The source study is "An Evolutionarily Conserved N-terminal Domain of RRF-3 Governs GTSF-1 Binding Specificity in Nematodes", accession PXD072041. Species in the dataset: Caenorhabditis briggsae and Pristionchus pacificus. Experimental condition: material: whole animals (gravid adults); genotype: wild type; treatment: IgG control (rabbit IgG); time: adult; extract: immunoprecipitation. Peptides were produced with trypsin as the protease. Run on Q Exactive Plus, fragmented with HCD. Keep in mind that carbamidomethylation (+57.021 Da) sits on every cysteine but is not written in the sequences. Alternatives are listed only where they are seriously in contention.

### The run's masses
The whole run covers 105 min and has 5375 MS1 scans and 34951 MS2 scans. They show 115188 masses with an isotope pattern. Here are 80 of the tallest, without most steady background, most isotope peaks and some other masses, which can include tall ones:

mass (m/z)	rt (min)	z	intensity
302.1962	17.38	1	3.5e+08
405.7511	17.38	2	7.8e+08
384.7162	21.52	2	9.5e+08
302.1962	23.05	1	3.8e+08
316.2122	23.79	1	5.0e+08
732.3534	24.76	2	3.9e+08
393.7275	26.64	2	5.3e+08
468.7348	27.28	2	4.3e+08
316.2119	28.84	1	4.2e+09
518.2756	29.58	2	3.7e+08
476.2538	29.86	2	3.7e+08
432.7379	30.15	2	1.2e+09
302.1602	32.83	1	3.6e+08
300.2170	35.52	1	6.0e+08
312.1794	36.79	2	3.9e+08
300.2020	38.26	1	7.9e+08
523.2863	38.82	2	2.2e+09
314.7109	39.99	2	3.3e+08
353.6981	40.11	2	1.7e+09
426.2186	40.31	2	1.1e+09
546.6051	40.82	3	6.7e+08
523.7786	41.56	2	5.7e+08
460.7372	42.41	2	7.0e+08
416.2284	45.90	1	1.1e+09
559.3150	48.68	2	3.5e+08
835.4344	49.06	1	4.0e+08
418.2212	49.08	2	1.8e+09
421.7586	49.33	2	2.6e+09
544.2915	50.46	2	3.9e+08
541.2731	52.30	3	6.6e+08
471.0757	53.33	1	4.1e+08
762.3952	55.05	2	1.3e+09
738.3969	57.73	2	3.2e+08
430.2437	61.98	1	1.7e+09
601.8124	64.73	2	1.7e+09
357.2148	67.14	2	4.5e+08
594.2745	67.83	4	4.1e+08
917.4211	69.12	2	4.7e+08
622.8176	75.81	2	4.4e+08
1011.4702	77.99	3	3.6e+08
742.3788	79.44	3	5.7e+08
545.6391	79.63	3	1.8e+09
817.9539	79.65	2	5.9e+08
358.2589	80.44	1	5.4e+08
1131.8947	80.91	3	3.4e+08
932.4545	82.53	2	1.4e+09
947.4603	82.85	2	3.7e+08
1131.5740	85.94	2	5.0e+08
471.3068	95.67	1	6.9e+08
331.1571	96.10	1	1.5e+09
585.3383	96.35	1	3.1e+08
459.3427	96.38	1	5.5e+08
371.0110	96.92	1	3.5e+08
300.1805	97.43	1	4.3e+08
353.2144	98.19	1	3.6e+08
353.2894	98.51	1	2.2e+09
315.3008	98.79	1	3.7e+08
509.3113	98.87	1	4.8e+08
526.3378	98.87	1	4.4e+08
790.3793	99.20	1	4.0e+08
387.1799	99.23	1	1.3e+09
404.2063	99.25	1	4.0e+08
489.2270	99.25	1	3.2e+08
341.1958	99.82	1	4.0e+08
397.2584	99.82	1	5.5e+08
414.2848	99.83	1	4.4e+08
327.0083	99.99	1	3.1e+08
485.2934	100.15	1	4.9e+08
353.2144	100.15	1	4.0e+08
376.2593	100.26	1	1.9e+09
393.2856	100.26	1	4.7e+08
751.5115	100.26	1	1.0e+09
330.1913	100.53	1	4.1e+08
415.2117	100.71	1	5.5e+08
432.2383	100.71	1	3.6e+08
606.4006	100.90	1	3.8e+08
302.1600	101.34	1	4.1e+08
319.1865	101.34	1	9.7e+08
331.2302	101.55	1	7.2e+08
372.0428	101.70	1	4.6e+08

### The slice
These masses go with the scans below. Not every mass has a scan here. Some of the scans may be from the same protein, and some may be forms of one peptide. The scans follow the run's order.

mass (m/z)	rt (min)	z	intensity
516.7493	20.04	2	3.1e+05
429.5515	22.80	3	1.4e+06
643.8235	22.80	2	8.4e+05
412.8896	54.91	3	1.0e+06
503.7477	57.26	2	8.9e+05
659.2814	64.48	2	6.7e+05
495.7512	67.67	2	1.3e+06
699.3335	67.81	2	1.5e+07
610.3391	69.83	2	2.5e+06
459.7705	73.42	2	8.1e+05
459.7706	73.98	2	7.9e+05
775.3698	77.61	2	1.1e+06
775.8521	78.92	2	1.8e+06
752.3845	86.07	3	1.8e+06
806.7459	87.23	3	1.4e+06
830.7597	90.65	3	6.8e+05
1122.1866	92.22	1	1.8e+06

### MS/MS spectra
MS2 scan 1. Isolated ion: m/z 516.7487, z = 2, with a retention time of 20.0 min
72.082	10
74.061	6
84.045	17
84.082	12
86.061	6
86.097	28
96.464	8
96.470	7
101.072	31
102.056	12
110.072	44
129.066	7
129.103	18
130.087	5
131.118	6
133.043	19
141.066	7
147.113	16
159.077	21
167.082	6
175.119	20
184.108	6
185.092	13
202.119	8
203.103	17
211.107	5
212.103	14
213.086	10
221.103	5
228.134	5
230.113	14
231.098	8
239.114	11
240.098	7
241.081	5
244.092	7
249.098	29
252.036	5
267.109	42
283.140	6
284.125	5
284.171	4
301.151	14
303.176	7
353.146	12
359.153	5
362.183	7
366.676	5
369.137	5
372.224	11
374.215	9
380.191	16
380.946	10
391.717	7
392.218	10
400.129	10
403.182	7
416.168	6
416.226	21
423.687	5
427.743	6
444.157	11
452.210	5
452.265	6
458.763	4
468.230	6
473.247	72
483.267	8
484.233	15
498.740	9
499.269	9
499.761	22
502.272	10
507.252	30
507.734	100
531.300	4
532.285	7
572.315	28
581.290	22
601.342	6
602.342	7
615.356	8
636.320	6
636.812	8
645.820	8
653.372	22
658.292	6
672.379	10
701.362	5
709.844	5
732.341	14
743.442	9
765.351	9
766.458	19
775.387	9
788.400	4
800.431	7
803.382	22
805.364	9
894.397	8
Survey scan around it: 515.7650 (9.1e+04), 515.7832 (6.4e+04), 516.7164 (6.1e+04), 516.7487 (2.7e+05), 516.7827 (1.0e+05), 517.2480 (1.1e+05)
Proposed peptide: QTACVGPSGR
ID confidence: 0.99
Labelled peaks: y5 = 473.247 | a1 = 101.072 | y6 = 572.315 | y8 = 803.382 | y4 = 416.226 | y1 = 175.119 | imm C(cam) = 133.043 | imm Q-NH3 = 84.045 | b2 = 230.113 | y7 = 732.341 | b3 = 301.151 | b2-H2O = 212.103 | b4-NH3 = 444.157 | imm V = 72.082 | b2-NH3 = 213.086 | a2 = 202.119 | imm T = 74.061 | b3-H2O = 283.140 | y7++ = 366.676 | b3-NH3 = 284.125

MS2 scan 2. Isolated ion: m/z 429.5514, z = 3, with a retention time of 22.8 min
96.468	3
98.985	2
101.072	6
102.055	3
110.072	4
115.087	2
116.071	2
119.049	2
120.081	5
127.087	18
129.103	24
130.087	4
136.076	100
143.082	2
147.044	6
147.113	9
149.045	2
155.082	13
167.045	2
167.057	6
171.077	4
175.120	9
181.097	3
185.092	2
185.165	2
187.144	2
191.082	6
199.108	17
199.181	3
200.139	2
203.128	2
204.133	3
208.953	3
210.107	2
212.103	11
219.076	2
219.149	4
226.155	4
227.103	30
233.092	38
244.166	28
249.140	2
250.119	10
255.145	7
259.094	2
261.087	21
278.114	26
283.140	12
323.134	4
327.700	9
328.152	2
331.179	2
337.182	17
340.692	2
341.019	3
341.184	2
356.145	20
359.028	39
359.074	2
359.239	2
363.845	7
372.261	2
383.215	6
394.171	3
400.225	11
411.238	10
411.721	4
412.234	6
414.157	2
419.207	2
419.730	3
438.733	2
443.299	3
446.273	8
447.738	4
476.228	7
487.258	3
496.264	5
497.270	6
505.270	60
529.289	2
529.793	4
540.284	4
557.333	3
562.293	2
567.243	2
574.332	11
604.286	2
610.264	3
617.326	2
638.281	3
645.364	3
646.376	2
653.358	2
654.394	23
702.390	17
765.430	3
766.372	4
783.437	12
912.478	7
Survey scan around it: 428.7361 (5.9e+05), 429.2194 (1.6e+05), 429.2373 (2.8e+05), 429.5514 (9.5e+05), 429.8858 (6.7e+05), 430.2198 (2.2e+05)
Proposed peptide: YNPEEPNAKPK
ID confidence: 0.99
Labelled peaks: imm Y = 136.076 | y9++ = 505.270 | internal-PE = 227.103 | y2 = 244.166 | b2 = 278.114 | y1-H2O = 129.103 | y6 = 654.394 | b2-NH3 = 261.087 | internal-PEE = 356.145 | internal-PE-CO = 199.108 | y9+++ = 337.182 | y7 = 783.437 | internal-PNA = 283.140 | internal-NP = 212.103 | a2 = 250.119 | internal-PNAK = 411.238 | y6++ = 327.700 | y1 = 147.113 | y8 = 912.478 | y7-H2O++ = 383.215 | y9-H2O++ = 496.264 | y2-H2O = 226.155 | y8-H2O++ = 447.738 | y1-NH3 = 130.087 | imm E = 102.055 | y7-H2O = 765.430 | internal-PEEPNA = 638.281 | y4 = 443.299 | y3 = 372.261 | internal-EE = 259.094 | internal-PEEPN = 567.243 | y10++ = 562.293 | internal-AK = 200.139

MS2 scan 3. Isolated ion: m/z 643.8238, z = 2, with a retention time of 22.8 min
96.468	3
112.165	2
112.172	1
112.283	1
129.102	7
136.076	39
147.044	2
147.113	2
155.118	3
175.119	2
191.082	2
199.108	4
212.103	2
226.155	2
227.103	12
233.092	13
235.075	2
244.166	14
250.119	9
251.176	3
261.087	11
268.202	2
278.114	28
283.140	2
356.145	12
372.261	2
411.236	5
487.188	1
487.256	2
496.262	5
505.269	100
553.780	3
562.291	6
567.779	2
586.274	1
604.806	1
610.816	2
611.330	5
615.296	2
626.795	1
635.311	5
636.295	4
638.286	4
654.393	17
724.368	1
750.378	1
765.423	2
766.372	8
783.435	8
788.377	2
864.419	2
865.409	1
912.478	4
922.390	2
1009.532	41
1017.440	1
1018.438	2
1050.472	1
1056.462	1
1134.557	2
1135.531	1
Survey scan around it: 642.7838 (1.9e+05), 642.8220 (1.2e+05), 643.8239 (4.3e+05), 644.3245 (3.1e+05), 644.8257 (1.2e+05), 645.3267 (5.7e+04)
Same neutral mass as scan 2, in a different charge state and at about the same time. Shared peaks include that scan's y1, y2, y3, y6, y7, y8, y9++ and y10++.
Proposed peptide: YNPEEPNAKPK
ID confidence: 0.99
Labelled peaks: y9++ = 505.269 | y9 = 1009.532 | imm Y = 136.076 | b2 = 278.114 | y6 = 654.393 | y2 = 244.166 | internal-PEE = 356.145 | internal-PE = 227.103 | b2-NH3 = 261.087 | a2 = 250.119 | y7 = 783.435 | y1-H2O = 129.102 | y10++ = 562.291 | precursor-NH3++ = 635.311 | y9-H2O++ = 496.262 | internal-PNAK = 411.236 | y8 = 912.478 | internal-PE-CO = 199.108 | y10-NH3++ = 553.780 | y7-H2O = 765.423 | internal-PNA = 283.140 | y2-H2O = 226.155 | y1 = 147.113 | internal-NP = 212.103 | y3 = 372.261

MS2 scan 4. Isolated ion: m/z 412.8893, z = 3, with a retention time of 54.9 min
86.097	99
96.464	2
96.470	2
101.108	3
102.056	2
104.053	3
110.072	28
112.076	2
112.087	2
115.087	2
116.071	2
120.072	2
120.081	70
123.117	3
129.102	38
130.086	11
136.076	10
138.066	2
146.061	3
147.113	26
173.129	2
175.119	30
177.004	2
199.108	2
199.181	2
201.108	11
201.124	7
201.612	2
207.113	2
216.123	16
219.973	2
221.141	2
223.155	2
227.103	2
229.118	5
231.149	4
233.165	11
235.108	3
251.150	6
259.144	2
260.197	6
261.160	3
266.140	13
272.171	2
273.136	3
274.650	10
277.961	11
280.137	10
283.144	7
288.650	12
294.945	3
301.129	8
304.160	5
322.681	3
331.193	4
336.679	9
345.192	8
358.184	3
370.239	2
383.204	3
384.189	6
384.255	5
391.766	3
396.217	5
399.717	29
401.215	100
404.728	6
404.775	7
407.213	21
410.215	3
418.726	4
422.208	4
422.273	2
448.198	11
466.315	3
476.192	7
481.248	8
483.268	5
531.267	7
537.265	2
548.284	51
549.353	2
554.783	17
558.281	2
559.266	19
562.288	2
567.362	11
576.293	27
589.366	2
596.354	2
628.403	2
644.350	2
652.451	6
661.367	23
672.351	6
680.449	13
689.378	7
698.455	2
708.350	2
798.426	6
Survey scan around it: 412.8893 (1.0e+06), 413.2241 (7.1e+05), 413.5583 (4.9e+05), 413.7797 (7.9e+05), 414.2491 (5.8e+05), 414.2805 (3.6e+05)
Proposed peptide: KFYHLFPER
ID confidence: 0.99
Labelled peaks: y3 = 401.215 | imm L/I = 86.097 | imm F = 120.081 | y4 = 548.284 | y1 = 175.119 | y6++ = 399.717 | imm H = 110.072 | b4 = 576.293 | y5 = 661.367 | precursor-NH3+++ = 407.213 | b4-NH3 = 559.266 | y8++ = 554.783 | b4++ = 288.650 | internal-FYH = 448.198 | internal-LF-CO = 233.165 | y3++ = 201.108 | b4-NH3++ = 280.137 | imm Y = 136.076 | b5-NH3++ = 336.679 | internal-YH = 301.129 | y7++ = 481.248 | b5++ = 345.192 | b5 = 689.378 | b5-NH3 = 672.351 | y6 = 798.426 | internal-HL = 251.150 | y3-NH3 = 384.189 | y2 = 304.160 | b3-NH3 = 422.208 | b6++ = 418.726 | b6-NH3++ = 410.215 | internal-YH-CO = 273.136 | a1 = 101.108 | y3-H2O = 383.204 | internal-LF = 261.160 | internal-PE-CO = 199.108 | imm R-NH3 = 112.087 | b4-H2O = 558.281 | b2-NH3 = 259.144 | internal-PE = 227.103 | internal-HL-CO = 223.155 | imm E = 102.056

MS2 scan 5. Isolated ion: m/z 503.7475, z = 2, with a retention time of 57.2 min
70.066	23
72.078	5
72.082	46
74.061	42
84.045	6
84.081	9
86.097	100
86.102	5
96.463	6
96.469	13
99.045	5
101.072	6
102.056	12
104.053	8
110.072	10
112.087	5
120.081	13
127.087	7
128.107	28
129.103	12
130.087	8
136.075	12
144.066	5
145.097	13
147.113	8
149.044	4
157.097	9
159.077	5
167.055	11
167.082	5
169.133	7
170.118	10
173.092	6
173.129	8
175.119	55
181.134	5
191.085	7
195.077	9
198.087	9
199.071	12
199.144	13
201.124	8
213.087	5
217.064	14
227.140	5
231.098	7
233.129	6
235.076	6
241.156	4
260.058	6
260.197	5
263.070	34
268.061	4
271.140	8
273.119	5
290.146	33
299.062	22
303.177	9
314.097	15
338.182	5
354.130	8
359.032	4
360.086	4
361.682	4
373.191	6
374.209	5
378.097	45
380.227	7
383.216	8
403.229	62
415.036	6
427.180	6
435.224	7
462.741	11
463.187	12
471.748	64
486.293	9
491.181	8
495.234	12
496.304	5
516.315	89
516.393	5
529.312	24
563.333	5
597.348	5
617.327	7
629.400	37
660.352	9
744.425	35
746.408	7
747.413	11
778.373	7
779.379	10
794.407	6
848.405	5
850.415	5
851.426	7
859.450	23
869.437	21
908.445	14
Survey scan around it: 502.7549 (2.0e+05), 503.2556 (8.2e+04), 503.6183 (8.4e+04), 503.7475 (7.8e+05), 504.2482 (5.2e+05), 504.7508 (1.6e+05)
Proposed peptide: M[Oxidation]DDILIDR
ID confidence: 0.99
Labelled peaks: imm L/I = 86.097 | y4 = 516.315 | precursor-CH4SO++ = 471.748 | y3 = 403.229 | y1 = 175.119 | b3 = 378.097 | y5 = 629.400 | y6 = 744.425 | b2 = 263.070 | y2 = 290.146 | y7 = 859.450 | b3-CH4SO = 314.097 | precursor-NH3++ = 495.234 | a4 = 463.187 | b2-CH4SO = 199.071 | b4 = 491.181 | imm M = 104.053 | a2 = 235.076 | b4-CH4SO = 427.180 | y2-NH3 = 273.119 | imm R-NH3 = 112.087 | b3-H2O = 360.086

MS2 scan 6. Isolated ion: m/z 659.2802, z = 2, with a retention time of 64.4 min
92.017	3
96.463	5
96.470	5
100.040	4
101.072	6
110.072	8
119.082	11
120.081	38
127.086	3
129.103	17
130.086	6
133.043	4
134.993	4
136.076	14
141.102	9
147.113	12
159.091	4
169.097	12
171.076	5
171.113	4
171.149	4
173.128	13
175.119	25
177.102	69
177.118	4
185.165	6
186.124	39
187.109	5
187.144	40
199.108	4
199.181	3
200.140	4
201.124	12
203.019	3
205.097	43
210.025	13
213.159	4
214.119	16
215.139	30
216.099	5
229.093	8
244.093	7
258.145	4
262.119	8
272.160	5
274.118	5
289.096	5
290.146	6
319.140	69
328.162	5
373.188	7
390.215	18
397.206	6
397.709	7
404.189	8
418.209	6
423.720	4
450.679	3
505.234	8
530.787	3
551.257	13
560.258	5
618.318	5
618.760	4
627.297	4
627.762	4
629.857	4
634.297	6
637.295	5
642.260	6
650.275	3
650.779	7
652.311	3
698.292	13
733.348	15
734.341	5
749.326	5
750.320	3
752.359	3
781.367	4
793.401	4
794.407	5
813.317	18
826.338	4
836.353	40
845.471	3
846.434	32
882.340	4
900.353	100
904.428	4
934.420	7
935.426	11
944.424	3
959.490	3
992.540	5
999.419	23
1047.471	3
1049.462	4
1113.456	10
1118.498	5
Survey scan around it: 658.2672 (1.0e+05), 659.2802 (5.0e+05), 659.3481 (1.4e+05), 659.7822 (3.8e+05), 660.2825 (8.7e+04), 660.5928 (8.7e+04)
Proposed peptide: GFNVSDM[Oxidation]FNDR
ID confidence: 0.99
Labelled peaks: y7 = 900.353 | b3 = 319.140 | a2 = 177.102 | b2 = 205.097 | y7-CH4SO = 836.353 | internal-NV-CO = 186.124 | imm F = 120.081 | y1 = 175.119 | y8 = 999.419 | a4 = 390.215 | y6 = 813.317 | internal-NV = 214.119 | y4 = 551.257 | y5 = 698.292 | internal-VS-H2O = 169.097 | y8-CH4SO = 935.426 | y9 = 1113.456 | internal-FN = 262.119 | y3 = 404.189 | y2 = 290.146 | b4 = 418.209 | y5-CH4SO = 634.297 | internal-VS = 187.109 | y6-CH4SO = 749.326 | y9-CH4SO = 1049.462 | y7-H2O = 882.340 | y7++ = 450.679 | precursor-H2O++ = 650.275

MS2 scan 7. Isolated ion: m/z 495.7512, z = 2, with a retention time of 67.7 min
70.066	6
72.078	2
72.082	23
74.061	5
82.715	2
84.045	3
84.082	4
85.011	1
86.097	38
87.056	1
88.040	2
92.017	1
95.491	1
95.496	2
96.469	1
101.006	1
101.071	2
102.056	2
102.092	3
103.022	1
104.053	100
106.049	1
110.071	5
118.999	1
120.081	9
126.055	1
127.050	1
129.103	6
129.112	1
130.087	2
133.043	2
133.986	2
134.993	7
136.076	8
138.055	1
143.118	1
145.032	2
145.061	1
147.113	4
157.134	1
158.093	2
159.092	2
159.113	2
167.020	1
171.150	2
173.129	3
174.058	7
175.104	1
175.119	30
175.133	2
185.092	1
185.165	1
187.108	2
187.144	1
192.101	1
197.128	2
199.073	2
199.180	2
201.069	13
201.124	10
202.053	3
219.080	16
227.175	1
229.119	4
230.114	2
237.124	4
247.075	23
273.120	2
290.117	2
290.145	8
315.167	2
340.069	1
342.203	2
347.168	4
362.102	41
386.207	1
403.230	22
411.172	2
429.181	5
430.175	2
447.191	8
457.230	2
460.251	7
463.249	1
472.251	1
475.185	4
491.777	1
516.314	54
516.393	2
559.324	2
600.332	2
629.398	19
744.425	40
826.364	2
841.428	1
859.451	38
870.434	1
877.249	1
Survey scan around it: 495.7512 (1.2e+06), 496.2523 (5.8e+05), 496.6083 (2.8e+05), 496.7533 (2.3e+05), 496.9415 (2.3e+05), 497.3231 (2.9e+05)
Against scan 5, this peptide measures about 15.99 Da lighter. Recurring here: that scan's y1, y2, y3, y4, y5, y6 and y7. Moved by the same mass: that scan's b2 to 247.075, b3 to 362.102, b4 to 475.185.
Proposed peptide: MDDILIDR
ID confidence: 0.99
Labelled peaks: imm M = 104.053 | y4 = 516.314 | b3 = 362.102 | y6 = 744.425 | imm L/I = 86.097 | y7 = 859.451 | y1 = 175.119 | b2 = 247.075 | y3 = 403.230 | y5 = 629.398 | a2 = 219.080 | internal-DI-CO = 201.124 | a4 = 447.191 | y2 = 290.145 | b4 = 475.185 | internal-DI = 229.119 | y1-NH3 = 158.093 | internal-IL-CO = 199.180 | internal-DIL = 342.203 | y2-NH3 = 273.120 | internal-DDIL = 457.230 | imm D = 88.040 | internal-IL = 227.175 | imm R = 129.112 | y3-NH3 = 386.207

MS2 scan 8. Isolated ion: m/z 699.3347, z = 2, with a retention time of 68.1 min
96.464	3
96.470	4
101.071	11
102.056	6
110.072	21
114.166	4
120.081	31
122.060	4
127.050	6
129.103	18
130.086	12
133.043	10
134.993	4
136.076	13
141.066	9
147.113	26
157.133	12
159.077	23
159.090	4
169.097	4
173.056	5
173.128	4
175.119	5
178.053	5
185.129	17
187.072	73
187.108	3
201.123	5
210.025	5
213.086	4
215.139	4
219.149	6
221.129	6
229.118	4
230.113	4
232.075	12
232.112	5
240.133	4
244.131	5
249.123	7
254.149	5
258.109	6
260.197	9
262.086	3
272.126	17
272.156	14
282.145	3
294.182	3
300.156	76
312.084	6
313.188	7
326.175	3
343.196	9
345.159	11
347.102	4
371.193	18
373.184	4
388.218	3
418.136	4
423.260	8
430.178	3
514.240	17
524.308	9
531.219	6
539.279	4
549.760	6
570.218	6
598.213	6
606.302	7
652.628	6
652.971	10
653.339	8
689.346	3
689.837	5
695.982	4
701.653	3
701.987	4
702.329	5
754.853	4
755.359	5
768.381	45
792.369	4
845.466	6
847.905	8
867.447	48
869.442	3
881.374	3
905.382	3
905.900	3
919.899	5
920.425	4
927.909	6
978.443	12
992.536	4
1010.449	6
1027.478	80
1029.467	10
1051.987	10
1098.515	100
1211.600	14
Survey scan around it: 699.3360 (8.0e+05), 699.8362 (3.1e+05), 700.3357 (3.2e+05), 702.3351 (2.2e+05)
Proposed peptide: GEIACVDETYLK
ID confidence: 0.99
Labelled peaks: y9 = 1098.515 | y8 = 1027.478 | b3 = 300.156 | b2 = 187.072 | y7 = 867.447 | y6 = 768.381 | y1 = 147.113 | a2 = 159.077 | b4 = 371.193 | y1-H2O = 129.103 | internal-IA = 185.129 | y8++ = 514.240 | y10 = 1211.600 | imm Y = 136.076 | y1-NH3 = 130.086 | internal-IA-CO = 157.133 | internal-AC = 232.075 | internal-IAC = 345.159 | imm C(cam) = 133.043 | a4 = 343.196 | y2 = 260.197 | y4 = 524.308 | y3 = 423.260 | y10++ = 606.302 | imm E = 102.056 | y9++ = 549.760 | y8-NH3 = 1010.449 | b5 = 531.219 | b3-H2O = 282.145

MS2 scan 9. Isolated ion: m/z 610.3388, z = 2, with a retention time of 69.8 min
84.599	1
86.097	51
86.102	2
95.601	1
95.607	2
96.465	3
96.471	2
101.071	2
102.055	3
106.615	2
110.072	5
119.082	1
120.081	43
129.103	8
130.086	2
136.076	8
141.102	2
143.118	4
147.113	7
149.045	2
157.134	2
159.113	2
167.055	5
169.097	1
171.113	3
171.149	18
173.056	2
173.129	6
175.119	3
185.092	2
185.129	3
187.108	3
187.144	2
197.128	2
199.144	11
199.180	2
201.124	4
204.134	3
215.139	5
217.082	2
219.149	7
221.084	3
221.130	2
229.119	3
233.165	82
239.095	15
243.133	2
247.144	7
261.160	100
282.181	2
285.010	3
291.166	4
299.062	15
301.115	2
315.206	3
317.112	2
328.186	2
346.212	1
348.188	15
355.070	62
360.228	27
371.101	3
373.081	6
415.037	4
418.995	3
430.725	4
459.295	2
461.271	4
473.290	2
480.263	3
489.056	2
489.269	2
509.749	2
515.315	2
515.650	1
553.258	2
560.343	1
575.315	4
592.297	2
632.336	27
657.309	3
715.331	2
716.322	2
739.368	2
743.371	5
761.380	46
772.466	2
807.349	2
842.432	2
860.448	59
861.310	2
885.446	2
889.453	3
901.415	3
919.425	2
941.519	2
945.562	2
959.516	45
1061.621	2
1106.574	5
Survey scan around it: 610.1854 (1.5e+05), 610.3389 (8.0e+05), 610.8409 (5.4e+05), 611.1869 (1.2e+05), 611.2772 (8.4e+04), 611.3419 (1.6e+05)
Proposed peptide: LFVVEGNIGSGK
ID confidence: 0.99
Labelled peaks: b2 = 261.160 | a2 = 233.165 | y9 = 860.448 | imm L/I = 86.097 | y8 = 761.380 | y10 = 959.516 | imm F = 120.081 | b3 = 360.228 | y7 = 632.336 | internal-VV-CO = 171.149 | y4 = 348.188 | internal-VV = 199.144 | y1-H2O = 129.103 | internal-FV = 247.144 | internal-FV-CO = 219.149 | y1 = 147.113 | y8-H2O = 743.371 | y11 = 1106.574 | y5 = 461.271 | internal-VE-CO = 201.124 | y6 = 575.315 | y9++ = 430.725 | y3 = 291.166 | internal-IG-CO = 143.118 | imm E = 102.055 | internal-IG = 171.113 | y2 = 204.134 | y2-NH3 = 187.108 | internal-VE = 229.119 | y10++ = 480.263 | y1-NH3 = 130.086 | b4 = 459.295 | y9-H2O = 842.432 | internal-VVE = 328.186 | internal-EGN = 301.115 | internal-FVV = 346.212

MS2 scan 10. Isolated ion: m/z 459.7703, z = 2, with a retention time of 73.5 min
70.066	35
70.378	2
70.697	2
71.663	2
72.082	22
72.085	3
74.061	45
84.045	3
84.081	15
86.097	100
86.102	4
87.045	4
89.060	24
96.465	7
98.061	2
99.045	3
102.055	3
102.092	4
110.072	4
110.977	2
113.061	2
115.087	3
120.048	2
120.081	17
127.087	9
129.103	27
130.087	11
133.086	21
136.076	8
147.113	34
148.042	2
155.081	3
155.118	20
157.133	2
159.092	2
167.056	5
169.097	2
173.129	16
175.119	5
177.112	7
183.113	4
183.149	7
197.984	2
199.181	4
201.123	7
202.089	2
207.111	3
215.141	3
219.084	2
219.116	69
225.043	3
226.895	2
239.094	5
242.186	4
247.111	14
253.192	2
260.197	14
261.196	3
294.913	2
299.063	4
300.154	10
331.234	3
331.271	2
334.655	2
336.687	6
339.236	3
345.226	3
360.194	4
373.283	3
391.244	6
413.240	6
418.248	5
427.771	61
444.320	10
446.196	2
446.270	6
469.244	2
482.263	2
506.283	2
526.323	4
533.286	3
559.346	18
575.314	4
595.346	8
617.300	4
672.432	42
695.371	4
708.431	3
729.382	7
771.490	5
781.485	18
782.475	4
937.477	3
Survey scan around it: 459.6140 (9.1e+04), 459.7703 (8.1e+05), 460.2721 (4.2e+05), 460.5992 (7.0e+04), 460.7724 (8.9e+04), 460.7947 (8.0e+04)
Proposed peptide: M[Oxidation]VLDALIK
ID confidence: 0.99
Labelled peaks: imm L/I = 86.097 | a2 = 219.116 | precursor-CH4SO++ = 427.771 | y6 = 672.432 | y1 = 147.113 | y1-H2O = 129.103 | imm V = 72.082 | y5 = 559.346 | imm K-NH3 = 84.081 | b2 = 247.111 | y2 = 260.197 | y1-NH3 = 130.087 | y4 = 444.320 | internal-LDA = 300.154 | b6-CH4SO = 595.346 | internal-LDAL = 413.240 | y7 = 771.490 | y2-H2O = 242.186 | b2-CH4SO = 183.113 | b3 = 360.194 | b7-CH4SO = 708.431 | y3 = 373.283 | b5-CH4SO = 482.263 | a1 = 120.048

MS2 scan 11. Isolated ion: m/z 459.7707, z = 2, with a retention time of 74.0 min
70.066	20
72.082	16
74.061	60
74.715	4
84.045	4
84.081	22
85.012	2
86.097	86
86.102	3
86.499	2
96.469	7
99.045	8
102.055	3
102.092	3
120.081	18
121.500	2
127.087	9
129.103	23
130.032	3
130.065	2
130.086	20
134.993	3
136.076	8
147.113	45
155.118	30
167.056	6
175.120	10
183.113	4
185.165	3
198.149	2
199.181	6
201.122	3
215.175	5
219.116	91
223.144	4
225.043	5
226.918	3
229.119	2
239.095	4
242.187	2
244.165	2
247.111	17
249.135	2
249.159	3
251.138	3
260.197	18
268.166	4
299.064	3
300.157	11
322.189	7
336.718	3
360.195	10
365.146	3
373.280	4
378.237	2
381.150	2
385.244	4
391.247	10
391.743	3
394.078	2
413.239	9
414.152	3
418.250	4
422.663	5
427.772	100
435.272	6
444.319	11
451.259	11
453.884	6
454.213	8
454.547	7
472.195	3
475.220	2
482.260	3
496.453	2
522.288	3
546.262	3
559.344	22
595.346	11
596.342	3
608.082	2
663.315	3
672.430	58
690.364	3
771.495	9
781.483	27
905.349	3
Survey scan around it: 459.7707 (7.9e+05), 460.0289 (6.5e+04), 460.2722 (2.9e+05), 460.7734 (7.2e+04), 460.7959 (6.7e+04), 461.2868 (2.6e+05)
The same precursor as scan 10. The peaks in common include scan 10's b3, y1, y2, y3, y4, y5, y6 and y7.
Proposed peptide: M[Oxidation]VLDALIK
ID confidence: 0.99
Labelled peaks: precursor-CH4SO++ = 427.772 | a2 = 219.116 | imm L/I = 86.097 | y6 = 672.430 | y1 = 147.113 | y1-H2O = 129.103 | y5 = 559.344 | imm K-NH3 = 84.081 | y1-NH3 = 130.086 | y2 = 260.197 | b2 = 247.111 | imm V = 72.082 | b6-CH4SO = 595.346 | internal-LDA = 300.157 | y4 = 444.319 | precursor-NH3++ = 451.259 | b3 = 360.195 | internal-LDAL = 413.239 | y7 = 771.495 | b2-CH4SO = 183.113 | y3 = 373.280 | b5-CH4SO = 482.260 | b5 = 546.262 | internal-LD-CO = 201.122 | y6++ = 336.718 | internal-LD = 229.119 | b4 = 475.220 | y2-H2O = 242.187

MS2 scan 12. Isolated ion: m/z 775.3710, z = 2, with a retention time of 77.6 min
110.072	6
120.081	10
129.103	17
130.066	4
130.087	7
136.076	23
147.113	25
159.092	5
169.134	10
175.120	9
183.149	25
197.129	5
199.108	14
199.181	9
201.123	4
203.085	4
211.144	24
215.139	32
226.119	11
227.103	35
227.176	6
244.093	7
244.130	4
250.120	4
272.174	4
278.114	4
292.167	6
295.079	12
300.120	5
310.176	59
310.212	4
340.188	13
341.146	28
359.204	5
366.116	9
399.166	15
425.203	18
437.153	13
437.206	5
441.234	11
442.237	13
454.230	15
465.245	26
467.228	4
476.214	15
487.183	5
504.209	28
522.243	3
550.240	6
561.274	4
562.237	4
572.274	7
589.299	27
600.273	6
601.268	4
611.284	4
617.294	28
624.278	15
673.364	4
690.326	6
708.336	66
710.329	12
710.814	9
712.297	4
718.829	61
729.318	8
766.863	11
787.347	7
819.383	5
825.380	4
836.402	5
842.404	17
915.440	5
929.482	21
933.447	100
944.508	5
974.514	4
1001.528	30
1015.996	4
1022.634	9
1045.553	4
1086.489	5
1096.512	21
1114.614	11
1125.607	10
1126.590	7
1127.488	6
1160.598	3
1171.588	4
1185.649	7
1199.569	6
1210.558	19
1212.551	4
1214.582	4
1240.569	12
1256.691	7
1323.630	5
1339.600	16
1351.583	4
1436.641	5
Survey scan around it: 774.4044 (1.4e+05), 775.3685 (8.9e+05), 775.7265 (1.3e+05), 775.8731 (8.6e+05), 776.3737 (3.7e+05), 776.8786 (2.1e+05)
Proposed peptide: LPENYPQPWDYK
ID confidence: 0.99
Labelled peaks: y7 = 933.447 | y5 = 708.336 | y11++ = 718.829 | y2 = 310.176 | internal-PE = 227.103 | internal-PENY = 504.209 | internal-PEN = 341.146 | b5 = 617.294 | a5 = 589.299 | y1 = 147.113 | a2 = 183.149 | b2 = 211.144 | imm Y = 136.076 | y8 = 1096.512 | y9 = 1210.558 | y3 = 425.203 | y1-H2O = 129.103 | b7 = 842.404 | y10 = 1339.600 | b4 = 454.230 | internal-PQPWD = 624.278 | internal-PWD = 399.166 | internal-PE-CO = 199.108 | b3 = 340.188 | b10 = 1240.569 | precursor-NH3++ = 766.863 | internal-PQ = 226.119 | internal-PENYPQ = 729.318 | y1-NH3 = 130.087 | internal-PQPWDY = 787.347 | internal-EN = 244.093 | b5-NH3 = 600.273 | y5-H2O = 690.326 | y2-H2O = 292.167 | y11 = 1436.641 | imm W = 159.092 | b4-NH3 = 437.206 | y6 = 836.402 | y7-H2O = 915.440 | y7++ = 467.228 | internal-NY-CO = 250.120 | b7-NH3 = 825.380 | internal-NY = 278.114 | y4 = 611.284

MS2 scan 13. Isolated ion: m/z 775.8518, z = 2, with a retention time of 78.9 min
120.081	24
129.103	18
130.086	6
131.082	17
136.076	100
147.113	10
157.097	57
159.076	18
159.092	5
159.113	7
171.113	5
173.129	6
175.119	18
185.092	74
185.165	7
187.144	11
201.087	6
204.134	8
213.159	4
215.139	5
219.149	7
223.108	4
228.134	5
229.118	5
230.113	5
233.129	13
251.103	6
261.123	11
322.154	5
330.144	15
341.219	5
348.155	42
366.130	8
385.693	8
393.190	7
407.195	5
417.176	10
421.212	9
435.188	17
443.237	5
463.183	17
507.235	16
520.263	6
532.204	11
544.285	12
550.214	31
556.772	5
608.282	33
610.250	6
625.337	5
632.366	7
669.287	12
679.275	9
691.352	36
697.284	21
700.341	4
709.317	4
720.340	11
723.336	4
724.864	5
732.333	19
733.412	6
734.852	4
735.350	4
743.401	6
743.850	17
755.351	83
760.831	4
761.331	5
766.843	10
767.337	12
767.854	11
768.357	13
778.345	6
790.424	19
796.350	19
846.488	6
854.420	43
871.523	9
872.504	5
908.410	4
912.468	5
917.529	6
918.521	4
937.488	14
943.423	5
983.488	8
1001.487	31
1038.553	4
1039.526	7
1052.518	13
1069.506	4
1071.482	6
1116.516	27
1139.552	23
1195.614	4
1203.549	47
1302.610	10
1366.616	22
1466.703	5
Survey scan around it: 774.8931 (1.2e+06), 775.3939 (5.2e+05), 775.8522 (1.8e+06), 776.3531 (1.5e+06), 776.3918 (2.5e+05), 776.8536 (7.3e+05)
Proposed peptide: SPYSDFVFTNAM[Oxidation]R
ID confidence: 0.99
Labelled peaks: imm Y = 136.076 | y6 = 755.351 | b2 = 185.092 | a2 = 157.097 | y10 = 1203.549 | y7 = 854.420 | b3 = 348.155 | y6-CH4SO = 691.352 | y5 = 608.282 | b5 = 550.214 | y8 = 1001.487 | y9 = 1116.516 | imm F = 120.081 | y10-CH4SO = 1139.552 | y11 = 1366.616 | b6 = 697.284 | y12++ = 732.333 | y7-CH4SO = 790.424 | b7 = 796.350 | y1 = 175.119 | precursor-CH4SO++ = 743.850 | internal-PYSD = 463.183 | b4 = 435.188 | y4 = 507.235 | b3-H2O = 330.144 | y8-CH4SO = 937.488 | internal-PY-CO = 233.129 | a7 = 768.357 | y9-CH4SO = 1052.518 | y5-CH4SO = 544.285 | a6 = 669.287 | precursor-NH3++ = 767.337 | b5-H2O = 532.204 | internal-PY = 261.123 | y11-CH4SO = 1302.610 | precursor-H2O++ = 766.843 | b4-H2O = 417.176 | b6-H2O = 679.275 | internal-YSD = 366.130 | y3 = 393.190 | b7-H2O = 778.345 | internal-PYSDF = 610.250 | internal-YS = 251.103 | y4-CH4SO = 443.237 | y2 = 322.154 | a4 = 407.195 | b8 = 943.423 | internal-PYSDFV = 709.317 | y12-H2O++ = 723.336 | internal-YS-CO = 223.108 | y12-CH4SO++ = 700.341

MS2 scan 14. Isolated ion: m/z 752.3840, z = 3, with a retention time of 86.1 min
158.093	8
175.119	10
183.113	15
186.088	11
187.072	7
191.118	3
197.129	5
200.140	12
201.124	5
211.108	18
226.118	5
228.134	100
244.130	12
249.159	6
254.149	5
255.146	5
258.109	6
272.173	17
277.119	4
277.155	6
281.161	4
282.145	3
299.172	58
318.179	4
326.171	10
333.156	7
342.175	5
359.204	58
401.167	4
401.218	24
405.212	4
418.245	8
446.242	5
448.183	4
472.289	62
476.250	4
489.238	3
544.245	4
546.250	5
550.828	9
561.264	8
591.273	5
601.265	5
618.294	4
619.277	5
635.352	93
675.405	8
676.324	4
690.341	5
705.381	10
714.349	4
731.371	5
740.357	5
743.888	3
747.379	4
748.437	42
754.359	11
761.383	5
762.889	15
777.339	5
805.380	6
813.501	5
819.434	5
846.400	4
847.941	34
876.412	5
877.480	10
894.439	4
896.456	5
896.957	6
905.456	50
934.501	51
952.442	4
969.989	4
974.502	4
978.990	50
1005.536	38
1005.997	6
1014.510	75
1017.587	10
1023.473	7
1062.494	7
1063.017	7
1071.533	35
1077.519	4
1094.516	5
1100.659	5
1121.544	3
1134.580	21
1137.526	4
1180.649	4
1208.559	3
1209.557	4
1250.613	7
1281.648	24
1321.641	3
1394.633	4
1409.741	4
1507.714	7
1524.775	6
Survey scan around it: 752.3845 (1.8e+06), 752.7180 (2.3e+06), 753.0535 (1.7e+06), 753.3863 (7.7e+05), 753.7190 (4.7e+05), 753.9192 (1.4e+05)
Proposed peptide: INAFDGIDKFEAGELYISPR
ID confidence: 0.99
Labelled peaks: b2 = 228.134 | y5 = 635.352 | y18++ = 1014.510 | y4 = 472.289 | y3 = 359.204 | b3 = 299.172 | y8 = 934.501 | y16++ = 905.456 | y17++ = 978.990 | y6 = 748.437 | y9 = 1005.536 | y19++ = 1071.533 | y15++ = 847.941 | y11 = 1281.648 | y10 = 1134.580 | b2-NH3 = 211.108 | y2 = 272.173 | internal-IS-H2O = 183.113 | y13++ = 762.889 | internal-DK = 244.130 | a2 = 200.140 | b14++ = 754.359 | internal-NA = 186.088 | y1 = 175.119 | y7 = 877.480 | y12++ = 705.381 | a4 = 418.245 | y1-NH3 = 158.093 | b5 = 561.264 | b14 = 1507.714 | internal-NAF = 333.156 | internal-GE = 187.072 | b11 = 1250.613 | y19-NH3++ = 1063.017 | internal-LY = 277.155 | internal-EAG = 258.109 | y13 = 1524.775 | y16-H2O++ isotope = 896.957 | y18-NH3++ = 1005.997 | internal-LY-CO = 249.159 | y2-NH3 = 255.146 | b6-NH3 = 601.265 | y14++ = 819.434 | y3-NH3 = 342.175 | y16-H2O++ = 896.456 | b4 = 446.242 | b7 = 731.371 | internal-IS = 201.124 | y12 = 1409.741 | internal-NAFD = 448.183 | internal-DGID = 401.167 | internal-KFEA = 476.250 | b5-NH3 = 544.245 | b9 = 974.502 | b7-NH3 = 714.349 | b8 = 846.400 | b3-H2O = 281.161 | y17-H2O++ = 969.989 | y5++ = 318.179 | b6 = 618.294 | internal-KFE = 405.212 | internal-FE = 277.119 | b3-NH3 = 282.145 | b12 = 1321.641

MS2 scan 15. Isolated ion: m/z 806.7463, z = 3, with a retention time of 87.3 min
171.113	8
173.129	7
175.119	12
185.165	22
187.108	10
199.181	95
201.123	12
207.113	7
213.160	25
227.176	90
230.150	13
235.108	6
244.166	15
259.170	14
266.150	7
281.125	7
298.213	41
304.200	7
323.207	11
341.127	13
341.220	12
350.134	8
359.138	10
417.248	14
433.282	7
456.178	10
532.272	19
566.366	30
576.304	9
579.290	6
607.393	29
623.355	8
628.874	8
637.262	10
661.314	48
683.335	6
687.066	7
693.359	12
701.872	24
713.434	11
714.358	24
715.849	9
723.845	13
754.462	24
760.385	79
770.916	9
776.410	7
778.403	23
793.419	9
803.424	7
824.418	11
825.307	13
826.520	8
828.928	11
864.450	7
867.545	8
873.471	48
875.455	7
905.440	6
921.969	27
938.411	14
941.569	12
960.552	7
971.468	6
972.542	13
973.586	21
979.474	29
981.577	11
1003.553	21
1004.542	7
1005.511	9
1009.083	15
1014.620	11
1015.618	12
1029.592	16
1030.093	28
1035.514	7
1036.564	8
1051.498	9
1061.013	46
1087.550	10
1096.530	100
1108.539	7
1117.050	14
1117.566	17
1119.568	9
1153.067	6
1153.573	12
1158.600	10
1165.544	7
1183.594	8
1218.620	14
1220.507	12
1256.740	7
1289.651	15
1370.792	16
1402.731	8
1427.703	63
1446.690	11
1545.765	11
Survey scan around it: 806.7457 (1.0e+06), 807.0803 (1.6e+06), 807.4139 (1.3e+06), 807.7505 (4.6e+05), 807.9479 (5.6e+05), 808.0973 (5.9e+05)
Proposed peptide: LLAYDWTKPGDADVIVEDIER
ID confidence: 0.99
Labelled peaks: y19++ = 1096.530 | a2 = 199.181 | b2 = 227.176 | y6 = 760.385 | y13 = 1427.703 | y7 = 873.471 | y5 = 661.314 | y18++ = 1061.013 | b3 = 298.213 | y17++ = 979.474 | y16++ = 921.969 | internal-VI = 213.160 | y13++ = 714.358 | y14++ = 778.403 | internal-VI-CO = 185.165 | y4 = 532.272 | y3 = 417.248 | internal-TK = 230.150 | b13++ = 723.845 | y8 = 972.542 | y1 = 175.119 | y20++ isotope = 1153.573 | y15++ = 828.928 | b13 = 1446.690 | b14 = 1545.765 | y10 = 1158.600 | b5 = 576.304 | internal-AYD = 350.134 | internal-AY-CO = 207.113 | internal-AY = 235.108 | y20++ = 1153.067

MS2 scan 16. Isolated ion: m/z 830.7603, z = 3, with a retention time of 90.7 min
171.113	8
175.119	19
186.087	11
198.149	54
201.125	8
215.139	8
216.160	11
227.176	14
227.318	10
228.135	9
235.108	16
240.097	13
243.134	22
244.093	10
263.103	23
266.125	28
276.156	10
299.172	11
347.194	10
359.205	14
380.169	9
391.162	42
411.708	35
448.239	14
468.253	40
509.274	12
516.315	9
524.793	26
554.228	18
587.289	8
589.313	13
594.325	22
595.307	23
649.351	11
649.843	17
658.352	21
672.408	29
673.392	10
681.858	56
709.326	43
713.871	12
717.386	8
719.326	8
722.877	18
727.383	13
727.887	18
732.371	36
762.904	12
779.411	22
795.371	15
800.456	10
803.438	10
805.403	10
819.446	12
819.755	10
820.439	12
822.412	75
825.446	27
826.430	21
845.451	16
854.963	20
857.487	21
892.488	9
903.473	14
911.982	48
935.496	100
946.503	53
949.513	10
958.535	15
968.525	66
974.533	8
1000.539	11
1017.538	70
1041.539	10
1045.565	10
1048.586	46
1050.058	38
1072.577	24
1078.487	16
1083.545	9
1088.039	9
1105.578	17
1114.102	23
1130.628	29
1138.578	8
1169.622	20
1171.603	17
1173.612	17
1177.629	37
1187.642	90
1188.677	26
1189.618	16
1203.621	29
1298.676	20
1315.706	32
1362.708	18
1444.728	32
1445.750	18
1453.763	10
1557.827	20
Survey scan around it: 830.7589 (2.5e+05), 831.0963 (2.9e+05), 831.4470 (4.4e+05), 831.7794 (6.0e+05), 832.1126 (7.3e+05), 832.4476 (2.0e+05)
Proposed peptide: FDQYLNALAHIMNTGQGVVLER at M+1
ID confidence: 0.99
Labelled peaks: y18++ = 968.525 | y17++ = 911.982 | b3 = 391.162 | y19++ = 1050.058 | y6 = 672.408 | y11 = 1203.621 | y10 = 1072.577 | b2 = 263.103 | y8 = 857.487 | y16++ = 854.963 | y1 = 175.119 | b4 = 554.228 | y13++ isotope = 727.887 | y20-NH3++ = 1105.578 | y12-H2O++ = 649.843 | y21++ = 1171.603 | a2 = 235.108 | y9 = 958.535 | y17-NH3++ = 903.473 | y13++ = 727.383 | y15++ = 819.446 | y14++ = 762.904 | internal-LNA = 299.172 | y13 = 1453.763 | y19-NH3++ = 1041.539 | y7 = 800.456 | y4 = 516.315 | b10++ = 587.289

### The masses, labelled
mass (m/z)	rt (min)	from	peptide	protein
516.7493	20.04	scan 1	QTACVGPSGR	Succinate dehydrogenase [ubiquinone] iron-sulfur subunit, mitochondrial (A0A2A6B945)
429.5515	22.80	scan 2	YNPEEPNAKPK	Succinate dehydrogenase [ubiquinone] iron-sulfur subunit, mitochondrial (A0A2A6B945)
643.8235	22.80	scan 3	YNPEEPNAKPK	Succinate dehydrogenase [ubiquinone] iron-sulfur subunit, mitochondrial (A0A2A6B945)
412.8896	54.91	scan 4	KFYHLFPER	NADH dehydrogenase [ubiquinone] 1 alpha subcomplex subunit 10, mitochondrial (A0A8R1Z3P3)
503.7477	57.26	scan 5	M[Oxidation]DDILIDR	NADH dehydrogenase [ubiquinone] 1 alpha subcomplex subunit 10, mitochondrial (A0A8R1Z3P3)
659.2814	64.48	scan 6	GFNVSDM[Oxidation]FNDR	NADH dehydrogenase [ubiquinone] 1 alpha subcomplex subunit 10, mitochondrial (A0A8R1Z3P3)
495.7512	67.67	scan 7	MDDILIDR	NADH dehydrogenase [ubiquinone] 1 alpha subcomplex subunit 10, mitochondrial (A0A8R1Z3P3)
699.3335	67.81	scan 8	GEIACVDETYLK	NADH dehydrogenase [ubiquinone] 1 alpha subcomplex subunit 10, mitochondrial (A0A8R1Z3P3)
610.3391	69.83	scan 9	LFVVEGNIGSGK	NADH dehydrogenase [ubiquinone] 1 alpha subcomplex subunit 10, mitochondrial (A0A8R1Z3P3)
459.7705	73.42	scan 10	M[Oxidation]VLDALIK	Succinate dehydrogenase [ubiquinone] iron-sulfur subunit, mitochondrial (A0A2A6B945)
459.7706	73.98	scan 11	M[Oxidation]VLDALIK	Succinate dehydrogenase [ubiquinone] iron-sulfur subunit, mitochondrial (A0A2A6B945)
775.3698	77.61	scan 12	LPENYPQPWDYK	NADH dehydrogenase [ubiquinone] 1 alpha subcomplex subunit 10, mitochondrial (A0A8R1Z3P3)
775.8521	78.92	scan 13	SPYSDFVFTNAM[Oxidation]R	NADH dehydrogenase [ubiquinone] 1 alpha subcomplex subunit 10, mitochondrial (A0A8R1Z3P3)
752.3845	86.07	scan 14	INAFDGIDKFEAGELYISPR	NADH dehydrogenase [ubiquinone] 1 alpha subcomplex subunit 10, mitochondrial (A0A8R1Z3P3)
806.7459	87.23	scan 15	LLAYDWTKPGDADVIVEDIER	NADH dehydrogenase [ubiquinone] 1 alpha subcomplex subunit 10, mitochondrial (A0A8R1Z3P3)
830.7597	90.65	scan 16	FDQYLNALAHIMNTGQGVVLER at M+1	NADH dehydrogenase [ubiquinone] 1 alpha subcomplex subunit 10, mitochondrial (A0A8R1Z3P3)
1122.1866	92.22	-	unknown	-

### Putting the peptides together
- Scans 1, 2, 3, 10 and 11: 3 peptides of Succinate dehydrogenase [ubiquinone] iron-sulfur subunit, mitochondrial (WBGene00271988, A0A2A6B945, Pristionchus pacificus). These scans cover residues 44-54, 68-75 and 345-354 of its 607 residues.
- Scans 4, 5, 6, 7, 8, 9, 12, 13, 14, 15 and 16: 10 peptides of NADH dehydrogenase [ubiquinone] 1 alpha subcomplex subunit 10, mitochondrial (WBGene00305188, A0A8R1Z3P3, Pristionchus pacificus). These scans cover residues 39-50, 53-63, 74-85, 106-113, 120-128, 158-192, 244-255, 274-294 and 335-354 of its 436 residues.